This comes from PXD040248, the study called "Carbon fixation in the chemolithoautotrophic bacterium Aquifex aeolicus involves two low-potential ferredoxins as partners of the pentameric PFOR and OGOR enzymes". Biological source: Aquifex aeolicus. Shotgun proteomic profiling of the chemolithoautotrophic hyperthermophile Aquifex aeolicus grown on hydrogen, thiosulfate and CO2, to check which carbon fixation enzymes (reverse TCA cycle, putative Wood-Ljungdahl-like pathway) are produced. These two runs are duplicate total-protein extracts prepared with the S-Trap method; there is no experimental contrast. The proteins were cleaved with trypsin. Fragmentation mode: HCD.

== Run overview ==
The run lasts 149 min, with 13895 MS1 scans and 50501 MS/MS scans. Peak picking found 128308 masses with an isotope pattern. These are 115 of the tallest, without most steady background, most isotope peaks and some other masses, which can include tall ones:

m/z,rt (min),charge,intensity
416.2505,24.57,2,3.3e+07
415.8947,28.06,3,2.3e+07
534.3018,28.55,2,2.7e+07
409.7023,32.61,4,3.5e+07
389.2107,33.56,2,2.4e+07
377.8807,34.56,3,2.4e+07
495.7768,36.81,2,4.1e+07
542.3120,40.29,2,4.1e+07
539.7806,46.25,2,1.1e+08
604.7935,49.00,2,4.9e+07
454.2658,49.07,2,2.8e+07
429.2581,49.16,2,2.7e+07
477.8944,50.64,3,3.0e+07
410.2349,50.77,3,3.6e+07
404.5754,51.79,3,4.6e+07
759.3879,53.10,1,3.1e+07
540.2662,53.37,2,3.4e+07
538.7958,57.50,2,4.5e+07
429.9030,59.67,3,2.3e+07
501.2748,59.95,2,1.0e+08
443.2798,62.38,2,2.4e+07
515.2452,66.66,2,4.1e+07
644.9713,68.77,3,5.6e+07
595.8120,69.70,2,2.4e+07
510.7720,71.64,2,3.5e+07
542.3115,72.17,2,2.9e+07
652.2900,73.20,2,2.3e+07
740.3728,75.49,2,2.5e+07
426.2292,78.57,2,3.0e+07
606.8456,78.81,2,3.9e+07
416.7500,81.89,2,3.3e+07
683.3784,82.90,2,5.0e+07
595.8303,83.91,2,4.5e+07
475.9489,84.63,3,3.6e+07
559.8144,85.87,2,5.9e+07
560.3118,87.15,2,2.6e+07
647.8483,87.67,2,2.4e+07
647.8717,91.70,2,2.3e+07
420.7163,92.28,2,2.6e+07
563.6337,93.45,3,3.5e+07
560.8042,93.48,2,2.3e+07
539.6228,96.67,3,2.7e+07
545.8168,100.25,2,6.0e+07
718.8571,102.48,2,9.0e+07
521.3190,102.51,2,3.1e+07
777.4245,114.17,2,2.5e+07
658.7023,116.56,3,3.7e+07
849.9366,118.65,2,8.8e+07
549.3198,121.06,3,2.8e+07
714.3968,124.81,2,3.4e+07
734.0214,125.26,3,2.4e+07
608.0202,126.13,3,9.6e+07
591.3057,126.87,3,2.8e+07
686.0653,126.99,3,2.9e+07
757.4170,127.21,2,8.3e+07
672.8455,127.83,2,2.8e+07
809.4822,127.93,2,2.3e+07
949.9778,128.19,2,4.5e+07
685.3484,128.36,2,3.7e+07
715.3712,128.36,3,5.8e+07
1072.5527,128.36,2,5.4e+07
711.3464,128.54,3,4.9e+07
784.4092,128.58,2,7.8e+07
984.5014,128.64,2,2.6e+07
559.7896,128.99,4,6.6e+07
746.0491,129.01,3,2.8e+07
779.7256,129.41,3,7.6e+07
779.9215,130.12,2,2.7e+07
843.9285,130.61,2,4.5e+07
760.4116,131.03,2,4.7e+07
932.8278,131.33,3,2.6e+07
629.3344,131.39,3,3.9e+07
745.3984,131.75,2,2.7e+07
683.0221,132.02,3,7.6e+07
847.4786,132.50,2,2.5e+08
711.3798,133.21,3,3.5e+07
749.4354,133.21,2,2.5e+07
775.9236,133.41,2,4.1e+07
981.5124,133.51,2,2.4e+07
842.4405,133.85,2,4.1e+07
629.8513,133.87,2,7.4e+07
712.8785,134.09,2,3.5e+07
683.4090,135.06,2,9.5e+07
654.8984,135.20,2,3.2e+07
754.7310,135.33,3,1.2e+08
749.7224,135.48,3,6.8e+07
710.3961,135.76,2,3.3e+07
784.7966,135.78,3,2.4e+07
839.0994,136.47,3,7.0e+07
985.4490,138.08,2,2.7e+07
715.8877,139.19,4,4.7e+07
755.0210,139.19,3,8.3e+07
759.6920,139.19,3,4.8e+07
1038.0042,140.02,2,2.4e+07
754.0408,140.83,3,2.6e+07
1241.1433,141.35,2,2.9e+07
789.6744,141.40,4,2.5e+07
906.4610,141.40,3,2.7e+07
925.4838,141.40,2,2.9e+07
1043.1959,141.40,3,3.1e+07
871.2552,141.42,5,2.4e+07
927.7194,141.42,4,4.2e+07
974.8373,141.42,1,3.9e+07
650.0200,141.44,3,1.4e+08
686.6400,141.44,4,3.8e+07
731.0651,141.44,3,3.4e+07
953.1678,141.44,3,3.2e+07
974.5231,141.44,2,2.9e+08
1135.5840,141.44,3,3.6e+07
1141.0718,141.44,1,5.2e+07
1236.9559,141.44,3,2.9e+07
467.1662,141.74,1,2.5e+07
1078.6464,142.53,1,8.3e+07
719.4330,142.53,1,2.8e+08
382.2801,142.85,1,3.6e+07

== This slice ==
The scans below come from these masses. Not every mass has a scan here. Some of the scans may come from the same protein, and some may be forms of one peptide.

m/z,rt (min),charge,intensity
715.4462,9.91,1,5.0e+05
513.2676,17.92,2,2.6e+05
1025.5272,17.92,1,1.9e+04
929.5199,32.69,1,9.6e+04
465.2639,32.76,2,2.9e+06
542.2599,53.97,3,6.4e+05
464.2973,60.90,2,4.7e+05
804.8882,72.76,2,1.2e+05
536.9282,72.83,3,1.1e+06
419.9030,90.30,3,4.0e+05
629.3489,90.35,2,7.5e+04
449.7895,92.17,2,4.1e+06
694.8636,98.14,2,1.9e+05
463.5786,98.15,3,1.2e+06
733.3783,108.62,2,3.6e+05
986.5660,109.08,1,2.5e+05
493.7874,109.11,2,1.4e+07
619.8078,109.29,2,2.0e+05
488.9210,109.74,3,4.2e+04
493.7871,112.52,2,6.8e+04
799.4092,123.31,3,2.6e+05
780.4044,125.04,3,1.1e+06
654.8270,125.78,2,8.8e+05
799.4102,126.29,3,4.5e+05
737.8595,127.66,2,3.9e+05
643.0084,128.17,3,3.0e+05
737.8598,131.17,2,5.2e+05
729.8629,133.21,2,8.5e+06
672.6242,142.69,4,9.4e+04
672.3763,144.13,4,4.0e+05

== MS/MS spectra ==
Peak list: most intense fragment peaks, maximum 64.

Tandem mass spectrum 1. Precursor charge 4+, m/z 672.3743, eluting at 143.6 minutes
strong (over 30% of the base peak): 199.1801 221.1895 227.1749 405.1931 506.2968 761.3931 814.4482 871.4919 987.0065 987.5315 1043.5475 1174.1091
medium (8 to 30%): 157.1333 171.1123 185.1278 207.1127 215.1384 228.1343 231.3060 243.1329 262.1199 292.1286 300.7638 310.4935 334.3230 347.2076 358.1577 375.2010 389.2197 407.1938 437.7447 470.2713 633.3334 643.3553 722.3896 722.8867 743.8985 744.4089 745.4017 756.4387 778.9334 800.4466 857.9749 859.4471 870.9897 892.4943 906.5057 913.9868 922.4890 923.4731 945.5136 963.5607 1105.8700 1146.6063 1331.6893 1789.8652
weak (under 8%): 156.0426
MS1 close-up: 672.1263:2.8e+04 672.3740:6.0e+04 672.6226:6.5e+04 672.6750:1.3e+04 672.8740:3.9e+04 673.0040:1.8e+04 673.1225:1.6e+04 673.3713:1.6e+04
Peak assignments: y4 (506.2968), y5 +H (643.3553), y6 +L (756.4387), y9 +ENF (1146.6063), y14 2+ (857.9749), y15 2+ +E (922.4890), y16 2+ +E (987.0065), y17 2+ +I (1043.5475), y20 2+ +GGF (1174.1091), b2 +LI (227.1749), b16 2+ (892.4943), y15-NH3 2+ (913.9868), a2 (199.1801), internal-IGG (228.1343), internal-GGF (262.1199), internal-NFL (375.2010)
Potential peptides:
1. LIIGGFIEEGLREIENFLHPYVK (90%)
Source protein: Uncharacterized protein (aq_199, O66578)

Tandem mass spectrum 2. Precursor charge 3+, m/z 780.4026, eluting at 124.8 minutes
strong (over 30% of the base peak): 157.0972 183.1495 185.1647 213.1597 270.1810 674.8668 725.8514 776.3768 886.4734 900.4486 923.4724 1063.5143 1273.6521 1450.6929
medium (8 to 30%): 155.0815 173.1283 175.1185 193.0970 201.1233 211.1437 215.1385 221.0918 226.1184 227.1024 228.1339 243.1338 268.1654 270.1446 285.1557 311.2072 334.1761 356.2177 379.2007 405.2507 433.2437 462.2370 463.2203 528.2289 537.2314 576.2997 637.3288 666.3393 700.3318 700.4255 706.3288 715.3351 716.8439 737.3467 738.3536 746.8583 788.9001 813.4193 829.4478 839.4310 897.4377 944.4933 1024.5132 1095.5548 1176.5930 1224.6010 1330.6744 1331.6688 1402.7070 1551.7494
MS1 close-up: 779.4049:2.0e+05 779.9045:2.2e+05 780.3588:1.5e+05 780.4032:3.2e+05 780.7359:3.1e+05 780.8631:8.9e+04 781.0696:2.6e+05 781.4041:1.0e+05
Peak assignments: y3 +WEK (462.2370), y7 (923.4724), y8 +T (1024.5132), y9 +A (1095.5548), y10 +E (1224.6010), y12 +PE (1450.6929), y12 2+ (725.8514), y13 +T (1551.7494), y13 2+ (776.3768), y15 2+ +EI (897.4377), b2 +LV (213.1597), b3 +G (270.1810), b4 +Y (433.2437), y12-H2O 2+ (716.8439), a2 (185.1647), a4 (405.2507), internal-ATP (270.1446), internal-GYI (334.1761), internal-IEI (356.2177), internal-GYIE (463.2203), internal-PEEAT (528.2289)
Potential peptides:
1. LVGYIEITPEEATPHQVWEK (99%)
Source protein: Uncharacterized protein (aq_199, O66578)
Likely also present: GVAGPLYSISAYTMK (2+, m/z 779.40): b2 (157.0972), b3 (228.1339), b4 (285.1557), y3 (379.2007), y6 (700.3318), y7 (813.4193), y8 (900.4486), y9 (1063.5143), y10 (1176.5930), y11 (1273.6521), y12 (1330.6744)

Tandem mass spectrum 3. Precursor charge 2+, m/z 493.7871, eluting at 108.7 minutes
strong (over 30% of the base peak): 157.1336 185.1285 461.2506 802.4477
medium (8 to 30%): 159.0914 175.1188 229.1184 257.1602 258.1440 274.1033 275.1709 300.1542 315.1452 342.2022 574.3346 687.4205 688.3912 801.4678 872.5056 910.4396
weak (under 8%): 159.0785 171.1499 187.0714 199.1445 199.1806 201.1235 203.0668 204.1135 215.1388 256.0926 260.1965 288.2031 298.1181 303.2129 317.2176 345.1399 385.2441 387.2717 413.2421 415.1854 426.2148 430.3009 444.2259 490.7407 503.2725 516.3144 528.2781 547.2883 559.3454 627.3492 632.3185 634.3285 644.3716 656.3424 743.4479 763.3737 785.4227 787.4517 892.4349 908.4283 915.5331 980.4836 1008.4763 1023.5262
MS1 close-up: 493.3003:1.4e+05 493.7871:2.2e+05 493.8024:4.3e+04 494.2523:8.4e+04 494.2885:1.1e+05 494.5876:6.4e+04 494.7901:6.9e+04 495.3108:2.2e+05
Peak assignments: y2 +QK (275.1709), y3 +W (461.2506), y4 +L (574.3346), y5 +L (687.4205), y6 +D (802.4477), y7 +L (915.5331), b2 +AL (185.1285), b3 +D (300.1542), b4 +L (413.2421), y2-H2O (257.1602), y2-NH3 (258.1440), y3-NH3 (444.2259), y6-NH3 (785.4227), a2 (157.1336), a4 (385.2441), internal-LD-CO (201.1235), internal-LD (229.1184), internal-WQ (315.1452), internal-LDL (342.2022), internal-DLLW (528.2781), imm W (159.0914)
Potential peptides:
1. ALDLLWQK (99%)
Source protein: Uncharacterized protein (aq_199, O66578)
Likely also present: LALEELGLK (2+, m/z 493.30): y2 (260.1965), y3 (317.2176), y4 (430.3009), y5 (559.3454), y6 (688.3912), y7 (801.4678), y8 (872.5056)

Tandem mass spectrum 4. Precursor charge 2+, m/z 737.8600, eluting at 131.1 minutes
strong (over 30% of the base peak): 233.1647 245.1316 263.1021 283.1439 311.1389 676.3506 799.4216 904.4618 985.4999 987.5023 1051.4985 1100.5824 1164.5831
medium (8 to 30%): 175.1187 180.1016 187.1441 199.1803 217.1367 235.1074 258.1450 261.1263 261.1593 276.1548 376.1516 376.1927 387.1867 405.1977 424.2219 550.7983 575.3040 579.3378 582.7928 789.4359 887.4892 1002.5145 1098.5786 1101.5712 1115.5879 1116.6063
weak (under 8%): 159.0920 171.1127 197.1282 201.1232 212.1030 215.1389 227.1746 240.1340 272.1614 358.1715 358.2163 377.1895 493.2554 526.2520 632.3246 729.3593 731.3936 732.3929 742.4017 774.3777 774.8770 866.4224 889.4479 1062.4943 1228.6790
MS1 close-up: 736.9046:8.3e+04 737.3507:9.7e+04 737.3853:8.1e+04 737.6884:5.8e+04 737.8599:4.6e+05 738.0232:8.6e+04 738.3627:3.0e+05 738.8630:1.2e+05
Peak assignments: y2 +EK (276.1548), y3 +E (405.1977), y5 +GI (575.3040), y6 +T (676.3506), y7 +I (789.4359), y8 +D (904.4618), y9 +M[Oxidation] (1051.4985), y9 2+ (526.2520), y10 +L (1164.5831), y10 2+ (582.7928), b2 +YF (311.1389), b3 +L (424.2219), y2-H2O (258.1450), y3-H2O (387.1867), y9-CH4SO (987.5023), y10-CH4SO (1100.5824), y10-CH4SO 2+ (550.7983), a2 (283.1439), internal-GI (171.1127), internal-IT-CO (187.1441), internal-IT-H2O (197.1282), internal-IT (215.1389), internal-FL-CO (233.1647), internal-LM[Oxidation] (261.1263), internal-FL (261.1593), internal-ITG (272.1614), internal-LM[Oxidation]D (376.1516)
Potential peptides:
1. YFLM[Oxidation]DITGIEEK (99%)
Source protein: Uncharacterized protein (aq_199, O66578)

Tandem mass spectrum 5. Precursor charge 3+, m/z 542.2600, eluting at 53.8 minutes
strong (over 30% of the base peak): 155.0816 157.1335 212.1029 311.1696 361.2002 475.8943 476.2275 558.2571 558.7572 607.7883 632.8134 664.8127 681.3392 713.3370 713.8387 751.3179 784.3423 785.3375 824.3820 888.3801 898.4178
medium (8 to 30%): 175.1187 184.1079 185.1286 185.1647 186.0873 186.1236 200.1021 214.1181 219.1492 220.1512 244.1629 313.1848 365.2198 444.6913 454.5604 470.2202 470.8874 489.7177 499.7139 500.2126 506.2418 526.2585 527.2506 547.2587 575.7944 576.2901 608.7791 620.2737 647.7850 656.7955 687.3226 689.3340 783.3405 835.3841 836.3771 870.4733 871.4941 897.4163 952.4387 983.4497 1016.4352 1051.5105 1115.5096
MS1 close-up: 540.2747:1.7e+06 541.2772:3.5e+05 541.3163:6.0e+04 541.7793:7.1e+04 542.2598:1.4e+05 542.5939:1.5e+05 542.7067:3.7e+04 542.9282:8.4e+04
Peak assignments: y1 +R (175.1187), y2 +W (361.2002), y4 +GE (547.2587), y6 +GM[Oxidation] (751.3179), y7 +H (888.3801), y7 2+ (444.6913), y8 +Q (1016.4352), y9 +V (1115.5096), y9 2+ (558.2571), y10 2+ +V (607.7883), y11 2+ +N (664.8127), y12 2+ +P (713.3370), y12 3+ (475.8943), b3 +GAA (200.1021), y6-CH4SO (687.3226), y7-CH4SO (824.3820), y8-CH4SO (952.4387), y8-H2O 2+ (499.7139), y8-NH3 2+ (500.2126), y9-CH4SO (1051.5105), y9-CH4SO 2+ (526.2585), y10-CH4SO 2+ (575.7944), y11-CH4SO 2+ (632.8134), y12-CH4SO 2+ (681.3392), internal-PNV (311.1696), internal-NVV (313.1848), y12 3+ M+1 (476.2275), y9 2+ M+1 (558.7572), y12 2+ M+1 (713.8387)
Potential peptides:
1. GAAPNVVQHGM[Oxidation]GEWR (99%)
Source protein: Uncharacterized protein (aq_199, O66578)

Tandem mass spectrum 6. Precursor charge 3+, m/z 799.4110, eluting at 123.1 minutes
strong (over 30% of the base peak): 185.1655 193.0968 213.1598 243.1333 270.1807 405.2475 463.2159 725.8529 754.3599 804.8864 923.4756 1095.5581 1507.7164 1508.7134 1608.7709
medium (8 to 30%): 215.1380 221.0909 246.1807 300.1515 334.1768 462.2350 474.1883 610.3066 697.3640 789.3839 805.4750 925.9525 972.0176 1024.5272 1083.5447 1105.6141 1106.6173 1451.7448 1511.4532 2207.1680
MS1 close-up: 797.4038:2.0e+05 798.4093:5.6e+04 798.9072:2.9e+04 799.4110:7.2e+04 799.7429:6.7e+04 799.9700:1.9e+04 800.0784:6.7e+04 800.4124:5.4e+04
Peak assignments: y3 +WEK (462.2350), y7 (923.4756), y8 +T (1024.5272), y9 +A (1095.5581), y12 +PE[Carbamidomethyl]E (1507.7164), y12 2+ (754.3599), y13 +T (1608.7709), y13 2+ (804.8864), y15 2+ +EI (925.9525), b2 +LV (213.1598), b3 +G (270.1807), a2 (185.1655), internal-GY-CO (193.0968), internal-IT (215.1380), internal-GY (221.0909), internal-IE (243.1333), internal-GYI (334.1768), internal-GYIE (463.2159), y12 M+1 (1508.7134)
Potential peptides:
1. LVGYIEITPE[Carbamidomethyl]EATPHQVWEK (20%)
2. LVGYIEITPEE[Carbamidomethyl]ATPHQVWEK (20%)
Source protein: Uncharacterized protein (aq_199, O66578), if the peptide is right

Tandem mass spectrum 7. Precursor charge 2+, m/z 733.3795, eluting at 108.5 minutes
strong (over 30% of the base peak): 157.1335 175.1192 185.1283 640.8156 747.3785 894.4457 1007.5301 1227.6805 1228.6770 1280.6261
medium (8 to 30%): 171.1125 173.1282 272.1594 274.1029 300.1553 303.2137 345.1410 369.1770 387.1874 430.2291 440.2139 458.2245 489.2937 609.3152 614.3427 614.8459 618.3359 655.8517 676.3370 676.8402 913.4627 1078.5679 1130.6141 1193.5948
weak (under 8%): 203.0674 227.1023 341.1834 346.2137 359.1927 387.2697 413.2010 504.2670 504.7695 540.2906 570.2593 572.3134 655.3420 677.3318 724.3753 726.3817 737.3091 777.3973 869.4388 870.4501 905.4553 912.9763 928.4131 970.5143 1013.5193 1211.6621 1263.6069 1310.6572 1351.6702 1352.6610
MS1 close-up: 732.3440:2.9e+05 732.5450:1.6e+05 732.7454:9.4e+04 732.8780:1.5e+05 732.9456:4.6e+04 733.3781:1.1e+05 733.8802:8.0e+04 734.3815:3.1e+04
Peak assignments: y1 +R (175.1192), y2 +K (303.2137), y3 +W (489.2937), y4 +E (618.3359), y5 +E (747.3785), y6 +F (894.4457), y7 +L (1007.5301), y7 2+ (504.2670), y8 +A (1078.5679), y9 +D (1193.5948), y10 +S (1280.6261), y10 2+ (640.8156), y11 +A (1351.6702), y11 2+ (676.3370), b2 +LA (185.1283), b3 +S (272.1594), b4 +D (387.1874), b5 +A (458.2245), y10-NH3 (1263.6069), b4-H2O (369.1770), b5-H2O (440.2139), a2 (157.1335), a4 (359.1927), a5 (430.2291), internal-SD (203.0674), internal-ASD (274.1029), internal-DAL (300.1553), internal-ASDA (345.1410), y7 2+ M+1 (504.7695), y11 2+ M+1 (676.8402)
Potential peptides:
1. LASDALFEEWKR via the M+1 peak (99%)
Source protein: Uncharacterized protein (aq_199, O66578)

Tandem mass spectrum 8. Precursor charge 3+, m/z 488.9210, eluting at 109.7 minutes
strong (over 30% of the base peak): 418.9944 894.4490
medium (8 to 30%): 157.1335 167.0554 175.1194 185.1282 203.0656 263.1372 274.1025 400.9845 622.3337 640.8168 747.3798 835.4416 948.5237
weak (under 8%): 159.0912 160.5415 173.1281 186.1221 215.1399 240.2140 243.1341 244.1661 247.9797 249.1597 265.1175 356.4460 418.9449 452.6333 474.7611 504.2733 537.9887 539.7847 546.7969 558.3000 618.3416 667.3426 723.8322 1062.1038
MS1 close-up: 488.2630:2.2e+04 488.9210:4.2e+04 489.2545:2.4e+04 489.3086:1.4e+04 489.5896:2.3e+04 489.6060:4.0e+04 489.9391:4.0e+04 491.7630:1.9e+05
Peak assignments: y1 +R (175.1194), y4 +EWK (618.3416), y5 +E (747.3798), y6 +F (894.4490), y7 2+ +L (504.2733), y8 2+ +A (539.7847), y10 2+ +SD (640.8168), b2 +LA (185.1282), y11-H2O 2+ (667.3426), a2 (157.1335), a3 (244.1661), internal-ASD (274.1025), imm W (159.0912)
Potential peptides:
1. LASDALFEEWKR (99%)
Source protein: Uncharacterized protein (aq_199, O66578)

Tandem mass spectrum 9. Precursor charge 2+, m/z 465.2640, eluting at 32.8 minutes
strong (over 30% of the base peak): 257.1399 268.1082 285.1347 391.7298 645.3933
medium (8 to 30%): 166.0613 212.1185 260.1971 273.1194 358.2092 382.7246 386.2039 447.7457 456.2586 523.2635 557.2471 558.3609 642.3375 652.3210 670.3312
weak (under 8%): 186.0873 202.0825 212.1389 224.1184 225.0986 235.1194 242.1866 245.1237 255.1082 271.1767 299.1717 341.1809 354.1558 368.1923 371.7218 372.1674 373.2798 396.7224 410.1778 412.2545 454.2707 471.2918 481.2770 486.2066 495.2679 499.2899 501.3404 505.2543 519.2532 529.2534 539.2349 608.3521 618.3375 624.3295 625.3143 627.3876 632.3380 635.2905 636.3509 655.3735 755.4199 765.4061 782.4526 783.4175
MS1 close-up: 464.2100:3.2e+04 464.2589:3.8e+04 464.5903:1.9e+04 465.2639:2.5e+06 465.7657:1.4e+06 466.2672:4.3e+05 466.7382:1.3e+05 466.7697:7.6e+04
Peak assignments: y2 +LK (260.1971), y3 +L (373.2798), y5 +GA (501.3404), y6 +G (558.3609), y7 +S (645.3933), y8 +H (782.4526), y8 2+ (391.7298), b2 +FH (285.1347), b3 +S (372.1674), b5 +GG (486.2066), b6 +A (557.2471), b7 +L (670.3312), b8 +L (783.4175), y2-H2O (242.1866), y7-H2O (627.3876), y8-H2O 2+ (382.7246), b3-H2O (354.1558), b6-H2O (539.2349), b7-H2O (652.3210), b8-H2O (765.4061), a2 (257.1399), a6 (529.2534), a7 (642.3375), a8 (755.4199), prec-H2O 2+ (456.2586), internal-SGG (202.0825), internal-HS (225.0986), internal-SGGA (273.1194)
Potential peptides:
1. FHSGGALLK (99%)
Source protein: Uncharacterized protein (aq_199, O66578)
Likely also present: QGIINTER (2+, m/z 465.75): b2 (186.0873), b3 (299.1717), b4 (412.2545), y4 (519.2532), y5 (632.3380)

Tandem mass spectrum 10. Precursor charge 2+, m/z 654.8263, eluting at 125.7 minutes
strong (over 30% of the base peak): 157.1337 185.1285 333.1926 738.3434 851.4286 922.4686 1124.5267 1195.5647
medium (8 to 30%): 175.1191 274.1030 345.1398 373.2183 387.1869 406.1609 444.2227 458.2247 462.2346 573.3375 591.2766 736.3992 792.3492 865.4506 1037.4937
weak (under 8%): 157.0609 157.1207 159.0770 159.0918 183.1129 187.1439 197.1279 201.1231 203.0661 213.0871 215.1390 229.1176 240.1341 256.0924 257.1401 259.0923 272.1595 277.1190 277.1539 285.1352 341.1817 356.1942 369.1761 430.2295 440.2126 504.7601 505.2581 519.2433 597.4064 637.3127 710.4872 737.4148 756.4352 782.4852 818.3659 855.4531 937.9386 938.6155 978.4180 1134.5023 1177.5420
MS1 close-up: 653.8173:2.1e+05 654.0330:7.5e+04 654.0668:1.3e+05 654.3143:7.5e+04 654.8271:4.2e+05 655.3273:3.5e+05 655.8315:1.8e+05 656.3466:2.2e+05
Against scan 8, this peptide measures about 156.10 Da lighter. The peaks in common include that scan's b2. Moved by the same mass: that scan's y4 to 462.2346 (y3 here), y5 to 591.2766 (y4 here), y6 to 738.3434 (y5 here).
Peak assignments: y2 +WK (333.1926), y3 +E (462.2346), y4 +E (591.2766), y5 +F (738.3434), y6 +L (851.4286), y7 +A (922.4686), y8 +D (1037.4937), y9 +S (1124.5267), y10 +A (1195.5647), b2 +LA (185.1285), b3 +S (272.1595), b4 +D (387.1869), b5 +A (458.2247), y3-H2O (444.2227), y10-H2O (1177.5420), b4-H2O (369.1761), b5-H2O (440.2126), a2 (157.1337), a5 (430.2295), internal-AS (159.0770), internal-SD (203.0661), internal-ASD-H2O (256.0924), internal-EE (259.0923), internal-ASD (274.1030), internal-FE (277.1190), internal-ASDA (345.1398), internal-FEE (406.1609), internal-LFEE (519.2433), imm W (159.0918)
Potential peptides:
1. LASDALFEEWK (99%)
Source protein: Uncharacterized protein (aq_199, O66578)

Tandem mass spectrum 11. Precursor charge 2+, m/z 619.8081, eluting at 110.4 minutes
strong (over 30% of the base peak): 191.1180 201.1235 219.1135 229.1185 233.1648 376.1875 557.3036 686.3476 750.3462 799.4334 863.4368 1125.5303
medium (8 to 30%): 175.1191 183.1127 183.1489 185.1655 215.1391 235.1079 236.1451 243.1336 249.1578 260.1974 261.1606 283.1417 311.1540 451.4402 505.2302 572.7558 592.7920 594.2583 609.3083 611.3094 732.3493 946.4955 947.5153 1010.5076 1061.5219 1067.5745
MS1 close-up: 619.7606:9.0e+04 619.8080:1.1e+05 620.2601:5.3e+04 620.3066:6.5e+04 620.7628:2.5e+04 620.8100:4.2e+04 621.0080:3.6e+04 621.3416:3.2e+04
Peak assignments: y1 +R (175.1191), y5 2+ (311.1540), y6 +E (750.3462), y7 +L (863.4368), y8 +F (1010.5076), y9 +D (1125.5303), b2 +LD (229.1185), b3 +F (376.1875), y5-CH4SO (557.3036), y6-CH4SO (686.3476), y7-CH4SO (799.4334), y8-CH4SO (946.4955), y9-CH4SO (1061.5219), a2 (201.1235), internal-DFLE (505.2302)
Potential peptides:
1. LDFLEPM[Oxidation]TTR (99%)
Source protein: Uncharacterized protein (aq_199, O66578)

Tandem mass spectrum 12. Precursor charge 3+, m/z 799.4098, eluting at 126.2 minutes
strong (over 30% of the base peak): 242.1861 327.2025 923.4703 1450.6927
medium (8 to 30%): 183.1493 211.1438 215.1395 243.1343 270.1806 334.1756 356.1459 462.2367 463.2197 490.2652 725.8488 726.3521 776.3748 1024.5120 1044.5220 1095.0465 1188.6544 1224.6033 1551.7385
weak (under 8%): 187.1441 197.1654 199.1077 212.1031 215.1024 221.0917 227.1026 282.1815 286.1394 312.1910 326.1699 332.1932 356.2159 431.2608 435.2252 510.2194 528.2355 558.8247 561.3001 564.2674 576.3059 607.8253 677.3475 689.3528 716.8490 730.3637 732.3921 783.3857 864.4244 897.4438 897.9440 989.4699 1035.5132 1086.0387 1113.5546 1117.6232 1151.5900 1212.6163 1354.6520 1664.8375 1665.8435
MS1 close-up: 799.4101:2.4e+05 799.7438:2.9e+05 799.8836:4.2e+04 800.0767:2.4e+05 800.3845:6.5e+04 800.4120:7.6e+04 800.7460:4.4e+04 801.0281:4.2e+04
Relative to scan 2, the neutral mass is about 57.02 Da heavier. Shared peaks include scan 2's y7, y8, y10, y12, y12 2+, y13, y13 2+ and y15 2+. Shifted by that mass: scan 2's b2 to 270.1806, b3 to 327.2025, b4 to 490.2652.
Peak assignments: y3 +WEK (462.2367), y4 +V (561.3001), y5 +Q (689.3528), y7 +PH (923.4703), y8 +T (1024.5120), y10 +EA (1224.6033), y12 +PE (1450.6927), y12 2+ (725.8488), y13 +T (1551.7385), y13 2+ (776.3748), y14 +I (1664.8375), y15 2+ +E (897.4438), y17 2+ +YI (1035.5132), y19 2+ +VG (1113.5546), b2 +[Carbamidomethyl]-LV (270.1806), b3 +G (327.2025), b4 +Y (490.2652), b6 +IE (732.3921), y12-H2O 2+ (716.8490), a2 (242.1861), internal-IT-CO (187.1441), internal-TP (199.1077), internal-IT (215.1395), internal-GY (221.0917), internal-PE (227.1026), internal-IE (243.1343), internal-ITP (312.1910), internal-GYI (334.1756), internal-PEE (356.1459), internal-IEI (356.2159), internal-GYIE (463.2197), y12 2+ M+1 (726.3521), y15 2+ M+1 (897.9440), y14 M+1 (1665.8435)
Potential peptides:
1. [Carbamidomethyl]-LVGYIEITPEEATPHQVWEK (90%)
Source protein: Uncharacterized protein (aq_199, O66578)

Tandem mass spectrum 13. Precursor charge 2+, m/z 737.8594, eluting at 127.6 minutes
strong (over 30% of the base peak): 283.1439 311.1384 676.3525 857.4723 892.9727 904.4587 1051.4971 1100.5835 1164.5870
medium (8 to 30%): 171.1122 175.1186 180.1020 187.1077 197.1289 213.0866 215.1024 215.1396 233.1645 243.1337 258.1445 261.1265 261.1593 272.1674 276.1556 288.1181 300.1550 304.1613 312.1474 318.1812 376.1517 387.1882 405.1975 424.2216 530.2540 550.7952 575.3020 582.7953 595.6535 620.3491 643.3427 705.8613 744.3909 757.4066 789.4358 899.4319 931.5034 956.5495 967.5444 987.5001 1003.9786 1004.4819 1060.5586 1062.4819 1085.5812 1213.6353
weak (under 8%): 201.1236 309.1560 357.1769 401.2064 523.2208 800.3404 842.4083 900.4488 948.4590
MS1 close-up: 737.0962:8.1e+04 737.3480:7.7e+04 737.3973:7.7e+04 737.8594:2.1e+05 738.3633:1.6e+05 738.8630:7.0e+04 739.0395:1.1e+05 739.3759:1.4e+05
The same precursor as scan 4, but 4 min earlier. The peaks in common include scan 4's y3, y5, y6, y7, y8, y9, y10 and y10 2+.
Peak assignments: y2 +EK (276.1556), y3 +E (405.1975), y5 +GI (575.3020), y6 +T (676.3525), y7 +I (789.4358), y8 +D (904.4587), y9 +M[Oxidation] (1051.4971), y10 +L (1164.5870), y10 2+ (582.7953), b2 +YF (311.1384), b3 +L (424.2216), y2-H2O (258.1445), y3-H2O (387.1882), y9-CH4SO (987.5001), y10-CH4SO (1100.5835), y10-CH4SO 2+ (550.7952), a2 (283.1439), prec-CH4SO 2+ (705.8613), internal-GI (171.1122), internal-IT-H2O (197.1289), internal-IT (215.1396), internal-IE (243.1337), internal-LM[Oxidation] (261.1265), internal-GIE (300.1550), internal-LM[Oxidation]D (376.1517), internal-FLM[Oxidation]D (523.2208)
Potential peptides:
1. YFLM[Oxidation]DITGIEEK (99%)
Source protein: Uncharacterized protein (aq_199, O66578)
Likely also present: LFGAEVITIPEER (2+, m/z 737.40): y1 (175.1186), b2 (261.1593), y2 (304.1613), b3 (318.1812), y4 (530.2540), y5 (643.3427), y6 (744.3909), y7 (857.4723), y9 (1085.5812), y11 (1213.6353)

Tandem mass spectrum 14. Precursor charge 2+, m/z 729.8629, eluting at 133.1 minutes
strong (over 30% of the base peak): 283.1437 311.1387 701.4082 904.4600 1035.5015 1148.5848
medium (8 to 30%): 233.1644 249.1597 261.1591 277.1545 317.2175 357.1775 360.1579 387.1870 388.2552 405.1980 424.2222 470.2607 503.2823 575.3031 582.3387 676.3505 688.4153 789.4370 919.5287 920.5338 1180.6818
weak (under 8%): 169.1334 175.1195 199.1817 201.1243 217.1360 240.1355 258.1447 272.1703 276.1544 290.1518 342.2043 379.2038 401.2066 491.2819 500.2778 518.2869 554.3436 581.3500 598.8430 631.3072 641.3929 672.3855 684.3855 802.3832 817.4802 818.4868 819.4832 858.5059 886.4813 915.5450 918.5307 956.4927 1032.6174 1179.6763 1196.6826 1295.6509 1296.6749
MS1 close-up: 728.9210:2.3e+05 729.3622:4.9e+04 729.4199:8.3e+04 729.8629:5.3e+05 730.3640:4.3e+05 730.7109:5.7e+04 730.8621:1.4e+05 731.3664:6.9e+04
Compared with scan 13, this peptide measures about 15.99 Da lighter. Shared peaks include that scan's b2, b3, y2, y3, y5, y6, y7 and y8. Shifted by that mass: that scan's y9 to 1035.5015, y10 to 1148.5848.
Peak assignments: y2 +EK (276.1544), y3 +E (405.1980), y4 +I (518.2869), y5 +G (575.3031), y6 +T (676.3505), y7 +I (789.4370), y8 +D (904.4600), y9 +M (1035.5015), y10 +L (1148.5848), y11 +F (1295.6509), b2 +YF (311.1387), b3 +L (424.2222), y2-H2O (258.1447), y3-H2O (387.1870), a2 (283.1437), internal-FL-CO (233.1644), internal-FL (261.1591), internal-LMD (360.1579)
Potential peptides:
1. YFLMDITGIEEK (99%)
Source protein: Uncharacterized protein (aq_199, O66578)

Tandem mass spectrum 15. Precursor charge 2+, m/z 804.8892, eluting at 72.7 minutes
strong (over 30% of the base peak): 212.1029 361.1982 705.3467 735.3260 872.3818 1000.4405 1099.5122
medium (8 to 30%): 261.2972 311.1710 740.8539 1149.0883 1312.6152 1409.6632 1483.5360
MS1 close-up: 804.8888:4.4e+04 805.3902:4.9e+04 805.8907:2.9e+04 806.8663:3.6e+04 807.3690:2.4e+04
Compared with scan 5, the neutral mass is about 15.99 Da lighter. Shared peaks include that scan's y2. Shifted by that mass, divided by the ion's charge: scan 5's y6 to 735.3260, y7 to 872.3818, y8 to 1000.4405, y9 to 1099.5122, y12 2+ to 705.3467.
Peak assignments: y2 +WR (361.1982), y6 (735.3260), y7 +H (872.3818), y8 +Q (1000.4405), y9 +V (1099.5122), y11 +NV (1312.6152), y12 +P (1409.6632), y12 2+ (705.3467), y13 2+ +A (740.8539), internal-PN (212.1029), internal-PNV (311.1710)
Potential peptides:
1. GAAPNVVQHGMGEWR (99%)
Source protein: Uncharacterized protein (aq_199, O66578)

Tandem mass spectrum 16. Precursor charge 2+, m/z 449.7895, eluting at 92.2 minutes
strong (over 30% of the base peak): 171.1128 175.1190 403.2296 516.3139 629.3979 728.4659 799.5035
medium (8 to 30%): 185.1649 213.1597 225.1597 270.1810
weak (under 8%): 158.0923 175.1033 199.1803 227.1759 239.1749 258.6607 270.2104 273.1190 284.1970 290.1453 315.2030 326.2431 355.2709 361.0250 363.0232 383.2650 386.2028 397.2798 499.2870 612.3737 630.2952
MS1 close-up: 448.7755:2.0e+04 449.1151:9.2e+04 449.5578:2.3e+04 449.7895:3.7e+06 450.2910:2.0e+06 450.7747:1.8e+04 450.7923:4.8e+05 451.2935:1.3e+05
Peak assignments: y1 +R (175.1190), y2 +D (290.1453), y3 +L (403.2296), y4 +L (516.3139), y4 2+ (258.6607), y5 +L (629.3979), y5 2+ (315.2030), y6 +V (728.4659), y7 +A (799.5035), b2 +VA (171.1128), b3 +V (270.1810), b4 +L (383.2650), y1-NH3 (158.0923), y2-NH3 (273.1190), y3-NH3 (386.2028), y4-NH3 (499.2870), y5-NH3 (612.3737), a4 (355.2709), internal-VL-CO (185.1649), internal-LL-CO (199.1803), internal-VL (213.1597), internal-LL (227.1759), internal-AVL (284.1970), internal-VLL (326.2431), internal-AVLL (397.2798)
Potential peptides:
1. VAVLLLDR (99%)
Source protein: Uncharacterized protein (aq_199, O66578)

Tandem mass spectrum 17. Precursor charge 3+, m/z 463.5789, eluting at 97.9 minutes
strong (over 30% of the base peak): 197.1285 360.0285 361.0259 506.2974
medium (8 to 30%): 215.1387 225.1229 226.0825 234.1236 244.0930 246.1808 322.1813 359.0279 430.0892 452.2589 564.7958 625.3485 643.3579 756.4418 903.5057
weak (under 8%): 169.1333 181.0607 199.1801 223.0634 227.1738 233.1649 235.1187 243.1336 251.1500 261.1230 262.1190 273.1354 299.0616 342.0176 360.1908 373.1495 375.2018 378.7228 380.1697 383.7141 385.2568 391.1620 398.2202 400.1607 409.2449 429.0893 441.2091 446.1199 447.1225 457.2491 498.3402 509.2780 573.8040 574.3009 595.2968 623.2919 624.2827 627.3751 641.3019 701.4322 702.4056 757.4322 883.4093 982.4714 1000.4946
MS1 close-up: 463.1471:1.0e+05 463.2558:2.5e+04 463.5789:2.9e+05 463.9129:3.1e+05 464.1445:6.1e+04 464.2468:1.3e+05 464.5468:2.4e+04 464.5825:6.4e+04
Against scan 1, this peptide measures about 1297.75 Da lighter. The peaks in common include that scan's y4, y5 and y6.
Peak assignments: y2 +VK (246.1808), y3 +Y (409.2449), y4 +P (506.2974), y5 +H (643.3579), y5 2+ (322.1813), y6 +L (756.4418), y6 2+ (378.7228), y7 +F (903.5057), y7 2+ (452.2589), y8 2+ +N (509.2780), y9 2+ +E (573.8040), b2 +EI (243.1336), y9-H2O 2+ (564.7958), b2-H2O (225.1229), a2 (215.1387), internal-PYV (360.1908), internal-ENF-H2O (373.1495), internal-NFL (375.2018), internal-ENF (391.1620), internal-FLH (398.2202)
Potential peptides:
1. EIENFLHPYVK (99%)
Source protein: Uncharacterized protein (aq_199, O66578)

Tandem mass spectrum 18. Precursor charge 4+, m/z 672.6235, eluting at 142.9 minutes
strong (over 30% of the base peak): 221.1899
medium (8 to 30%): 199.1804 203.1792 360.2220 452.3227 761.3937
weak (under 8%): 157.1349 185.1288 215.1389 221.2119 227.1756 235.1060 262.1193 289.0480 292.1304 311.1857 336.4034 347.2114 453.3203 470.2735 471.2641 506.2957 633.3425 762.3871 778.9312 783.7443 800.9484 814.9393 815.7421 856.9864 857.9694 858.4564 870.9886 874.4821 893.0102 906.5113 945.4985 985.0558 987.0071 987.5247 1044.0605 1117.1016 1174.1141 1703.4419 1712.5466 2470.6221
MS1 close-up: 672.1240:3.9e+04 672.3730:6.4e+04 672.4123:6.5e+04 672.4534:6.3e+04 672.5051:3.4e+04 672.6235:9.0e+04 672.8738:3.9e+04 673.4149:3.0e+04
Peak assignments: y4 (506.2957), y14 2+ (857.9694), y16 2+ +EE (987.0071), y18 2+ +FI (1117.1016), y20 2+ +GG (1174.1141), y22 3+ +II (858.4564), b2 +LI (227.1756), a2 (199.1804)
Potential peptides:
1. LIIGGFIEEGLREIENFLHPYVK via the M+1 peak (90%)
Source protein: Uncharacterized protein (aq_199, O66578)

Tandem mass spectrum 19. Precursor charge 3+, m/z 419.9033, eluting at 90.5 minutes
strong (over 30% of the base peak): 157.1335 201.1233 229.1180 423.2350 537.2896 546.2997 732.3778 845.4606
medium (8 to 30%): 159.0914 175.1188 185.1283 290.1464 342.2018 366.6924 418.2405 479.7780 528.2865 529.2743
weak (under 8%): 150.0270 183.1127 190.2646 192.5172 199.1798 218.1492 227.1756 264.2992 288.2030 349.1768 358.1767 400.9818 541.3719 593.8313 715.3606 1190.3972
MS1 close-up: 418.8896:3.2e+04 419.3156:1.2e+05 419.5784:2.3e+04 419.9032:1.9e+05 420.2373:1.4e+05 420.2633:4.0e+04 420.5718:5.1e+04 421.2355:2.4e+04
Against scan 3, the neutral mass is about 271.13 Da heavier. The peaks in common include scan 3's b2. Moved by the same mass: scan 3's y2 to 546.2997 (y4 here), y3 to 732.3778 (y5 here), y4 to 845.4606 (y6 here).
Peak assignments: y1 +R (175.1188), y2 +D (290.1464), y3 +K (418.2405), y4 +Q (546.2997), y5 +W (732.3778), y5 2+ (366.6924), y6 +L (845.4606), y6 2+ (423.2350), y7 2+ +L (479.7780), y8 2+ +D (537.2896), y9 2+ +L (593.8313), b2 +AL (185.1283), y4-H2O (528.2865), y4-NH3 (529.2743), y5-NH3 2+ (358.1767), a2 (157.1335), internal-LL-CO (199.1798), internal-LD-CO (201.1233), internal-LL (227.1756), internal-LD (229.1180), internal-LDL (342.2018), imm W (159.0914)
Potential peptides:
1. ALDLLWQKDR (99%)
Source protein: Uncharacterized protein (aq_199, O66578)

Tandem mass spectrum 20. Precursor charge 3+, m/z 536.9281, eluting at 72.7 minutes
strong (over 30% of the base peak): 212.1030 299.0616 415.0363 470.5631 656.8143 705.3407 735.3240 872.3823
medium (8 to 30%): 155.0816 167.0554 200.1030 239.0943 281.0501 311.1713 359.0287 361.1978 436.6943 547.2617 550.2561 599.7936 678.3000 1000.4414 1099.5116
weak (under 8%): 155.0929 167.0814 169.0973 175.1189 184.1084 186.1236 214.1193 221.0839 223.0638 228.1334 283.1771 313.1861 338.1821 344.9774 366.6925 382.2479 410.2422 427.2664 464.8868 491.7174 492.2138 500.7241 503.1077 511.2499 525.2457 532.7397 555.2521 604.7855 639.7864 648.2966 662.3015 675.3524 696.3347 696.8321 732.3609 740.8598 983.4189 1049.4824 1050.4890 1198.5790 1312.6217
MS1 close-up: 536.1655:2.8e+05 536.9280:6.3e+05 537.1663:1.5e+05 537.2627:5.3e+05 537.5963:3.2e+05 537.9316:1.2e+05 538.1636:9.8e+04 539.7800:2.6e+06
The same neutral mass as scan 15, at another charge and at about the same time. Shared peaks include that scan's y2, y6, y7, y8, y9, y11, y12 2+ and y13 2+.
Peak assignments: y1 +R (175.1189), y2 +W (361.1978), y4 +GE (547.2617), y5 +M (678.3000), y6 +G (735.3240), y7 +H (872.3823), y7 2+ (436.6943), y8 +Q (1000.4414), y8 2+ (500.7241), y9 +V (1099.5116), y9 2+ (550.2561), y10 +V (1198.5790), y10 2+ (599.7936), y11 +N (1312.6217), y11 2+ (656.8143), y12 2+ +P (705.3407), y12 3+ (470.5631), y13 2+ +A (740.8598), b3 +GAA (200.1030), y8-NH3 (983.4189), y8-H2O 2+ (491.7174), y8-NH3 2+ (492.2138), y11-NH3 2+ (648.2966), y12-H2O 2+ (696.3347), y12-NH3 2+ (696.8321), internal-AP (169.0973), internal-PN-CO (184.1084), internal-NV-CO (186.1236), internal-PN (212.1030), internal-NV (214.1193), internal-VQ (228.1334), internal-PNV (311.1713), internal-NVV (313.1861), internal-PNVV (410.2422), internal-PNVVQH (675.3524)
Potential peptides:
1. GAAPNVVQHGMGEWR (99%)
Source protein: Uncharacterized protein (aq_199, O66578)

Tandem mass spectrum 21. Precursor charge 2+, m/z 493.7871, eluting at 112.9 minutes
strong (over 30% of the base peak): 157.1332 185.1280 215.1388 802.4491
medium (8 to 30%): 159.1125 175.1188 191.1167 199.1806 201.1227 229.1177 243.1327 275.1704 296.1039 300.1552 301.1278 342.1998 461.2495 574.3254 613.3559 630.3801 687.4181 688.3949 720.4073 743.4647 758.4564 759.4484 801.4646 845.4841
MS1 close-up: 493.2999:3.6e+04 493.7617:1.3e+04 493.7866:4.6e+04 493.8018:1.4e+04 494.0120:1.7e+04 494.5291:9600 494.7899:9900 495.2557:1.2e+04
Same precursor as scan 3, but 4 min later. Recurring here: that scan's b2, b3, y2, y3, y5 and y6.
Peak assignments: y2 +QK (275.1704), y3 +W (461.2495), y5 +LL (687.4181), y6 +D (802.4491), b2 +AL (185.1280), b3 +D (300.1552), a2 (157.1332), internal-LD-CO (201.1227), internal-LD (229.1177), internal-LDL (342.1998)
Potential peptides:
1. ALDLLWQK (99%)
Source protein: Uncharacterized protein (aq_199, O66578)

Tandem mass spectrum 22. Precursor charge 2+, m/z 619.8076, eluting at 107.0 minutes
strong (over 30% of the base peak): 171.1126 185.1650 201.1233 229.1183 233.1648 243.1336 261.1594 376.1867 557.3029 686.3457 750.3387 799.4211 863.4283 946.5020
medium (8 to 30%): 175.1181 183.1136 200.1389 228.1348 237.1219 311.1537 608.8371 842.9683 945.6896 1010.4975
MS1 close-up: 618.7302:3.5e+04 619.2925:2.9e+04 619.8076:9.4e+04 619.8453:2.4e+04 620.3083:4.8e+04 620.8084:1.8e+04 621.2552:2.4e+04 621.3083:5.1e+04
Same precursor as scan 11, but 3 min earlier. Shared peaks include scan 11's b2, b3, y1, y5 2+, y6, y7 and y8.
Peak assignments: y1 +R (175.1181), y5 2+ (311.1537), y6 +E (750.3387), y7 +L (863.4283), y8 +F (1010.4975), b2 +LD (229.1183), b3 +F (376.1867), y5-CH4SO (557.3029), y6-CH4SO (686.3457), y8-CH4SO (946.5020), a2 (201.1233), internal-FL-CO (233.1648), internal-LE (243.1336), internal-FL (261.1594)
Potential peptides:
1. LDFLEPM[Oxidation]TTR (99%)
Source protein: Uncharacterized protein (aq_199, O66578)

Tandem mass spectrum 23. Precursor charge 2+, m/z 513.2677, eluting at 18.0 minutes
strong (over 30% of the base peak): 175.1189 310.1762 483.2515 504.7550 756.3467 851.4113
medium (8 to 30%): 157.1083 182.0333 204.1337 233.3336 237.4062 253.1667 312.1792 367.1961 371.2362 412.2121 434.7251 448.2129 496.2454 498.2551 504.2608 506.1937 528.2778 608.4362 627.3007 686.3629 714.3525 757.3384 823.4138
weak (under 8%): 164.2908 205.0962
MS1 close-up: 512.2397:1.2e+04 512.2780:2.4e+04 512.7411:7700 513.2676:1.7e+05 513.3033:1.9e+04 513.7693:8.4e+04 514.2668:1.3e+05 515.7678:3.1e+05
Peak assignments: y1 +R (175.1189), y2 +H (312.1792), y3 +W (498.2551), y4 +E (627.3007), y5 +E (756.3467), b4 (528.2778), b5 +W (714.3525), b6 +H (851.4113), y1-H2O (157.1083), y6-NH3 2+ (448.2129), b2-NH3 (253.1667), a3 (371.2362), a5 (686.3629), prec-H2O 2+ (504.2608), prec-NH3 2+ (504.7550)
Potential peptides:
1. LREEWHR (99%)
Source protein: Uncharacterized protein (aq_199, O66578)

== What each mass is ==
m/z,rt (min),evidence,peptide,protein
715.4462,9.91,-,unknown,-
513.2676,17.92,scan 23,LREEWHR,Uncharacterized protein (O66578)
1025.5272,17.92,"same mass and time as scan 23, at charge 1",LREEWHR,Uncharacterized protein (O66578)
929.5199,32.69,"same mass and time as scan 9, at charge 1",FHSGGALLK,Uncharacterized protein (O66578)
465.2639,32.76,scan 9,FHSGGALLK,Uncharacterized protein (O66578)
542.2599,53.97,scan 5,GAAPNVVQHGM[Oxidation]GEWR,Uncharacterized protein (O66578)
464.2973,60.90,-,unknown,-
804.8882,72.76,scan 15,GAAPNVVQHGMGEWR,Uncharacterized protein (O66578)
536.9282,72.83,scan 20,GAAPNVVQHGMGEWR,Uncharacterized protein (O66578)
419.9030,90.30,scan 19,ALDLLWQKDR,Uncharacterized protein (O66578)
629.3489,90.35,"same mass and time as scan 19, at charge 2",ALDLLWQKDR,Uncharacterized protein (O66578)
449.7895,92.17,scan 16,VAVLLLDR,Uncharacterized protein (O66578)
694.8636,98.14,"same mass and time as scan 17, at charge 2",EIENFLHPYVK,Uncharacterized protein (O66578)
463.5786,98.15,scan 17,EIENFLHPYVK,Uncharacterized protein (O66578)
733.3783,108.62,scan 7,LASDALFEEWKR via the M+1 peak,Uncharacterized protein (O66578)
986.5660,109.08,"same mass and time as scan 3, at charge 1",ALDLLWQK,Uncharacterized protein (O66578)
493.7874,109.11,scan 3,ALDLLWQK,Uncharacterized protein (O66578)
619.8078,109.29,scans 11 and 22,LDFLEPM[Oxidation]TTR,Uncharacterized protein (O66578)
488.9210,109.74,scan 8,LASDALFEEWKR,Uncharacterized protein (O66578)
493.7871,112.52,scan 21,ALDLLWQK,Uncharacterized protein (O66578)
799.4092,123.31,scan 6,LVGYIEITPE[Carbamidomethyl]EATPHQVWEK (only a guess),"Uncharacterized protein (O66578), if the peptide is right"
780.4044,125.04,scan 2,LVGYIEITPEEATPHQVWEK,Uncharacterized protein (O66578)
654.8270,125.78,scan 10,LASDALFEEWK,Uncharacterized protein (O66578)
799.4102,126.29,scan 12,[Carbamidomethyl]-LVGYIEITPEEATPHQVWEK,Uncharacterized protein (O66578)
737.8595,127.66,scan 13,YFLM[Oxidation]DITGIEEK,Uncharacterized protein (O66578)
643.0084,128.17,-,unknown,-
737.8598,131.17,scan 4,YFLM[Oxidation]DITGIEEK,Uncharacterized protein (O66578)
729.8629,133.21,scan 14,YFLMDITGIEEK,Uncharacterized protein (O66578)
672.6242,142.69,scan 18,LIIGGFIEEGLREIENFLHPYVK via the M+1 peak,Uncharacterized protein (O66578)
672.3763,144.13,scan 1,LIIGGFIEEGLREIENFLHPYVK,Uncharacterized protein (O66578)

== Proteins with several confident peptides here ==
- Scans 1, 2, 3, 4, 5, 7, 8, 9, 10, 11, 12, 13, 14, 15, 16, 17, 18, 19, 20, 21, 22 and 23: 13 peptides of Uncharacterized protein (aq_199, O66578). These scans cover residues 134-141, 146-167, 171-179, 193-207, 212-218, 222-233, 239-261 and 264-293 of its 407 residues. Scan 6 may belong here too.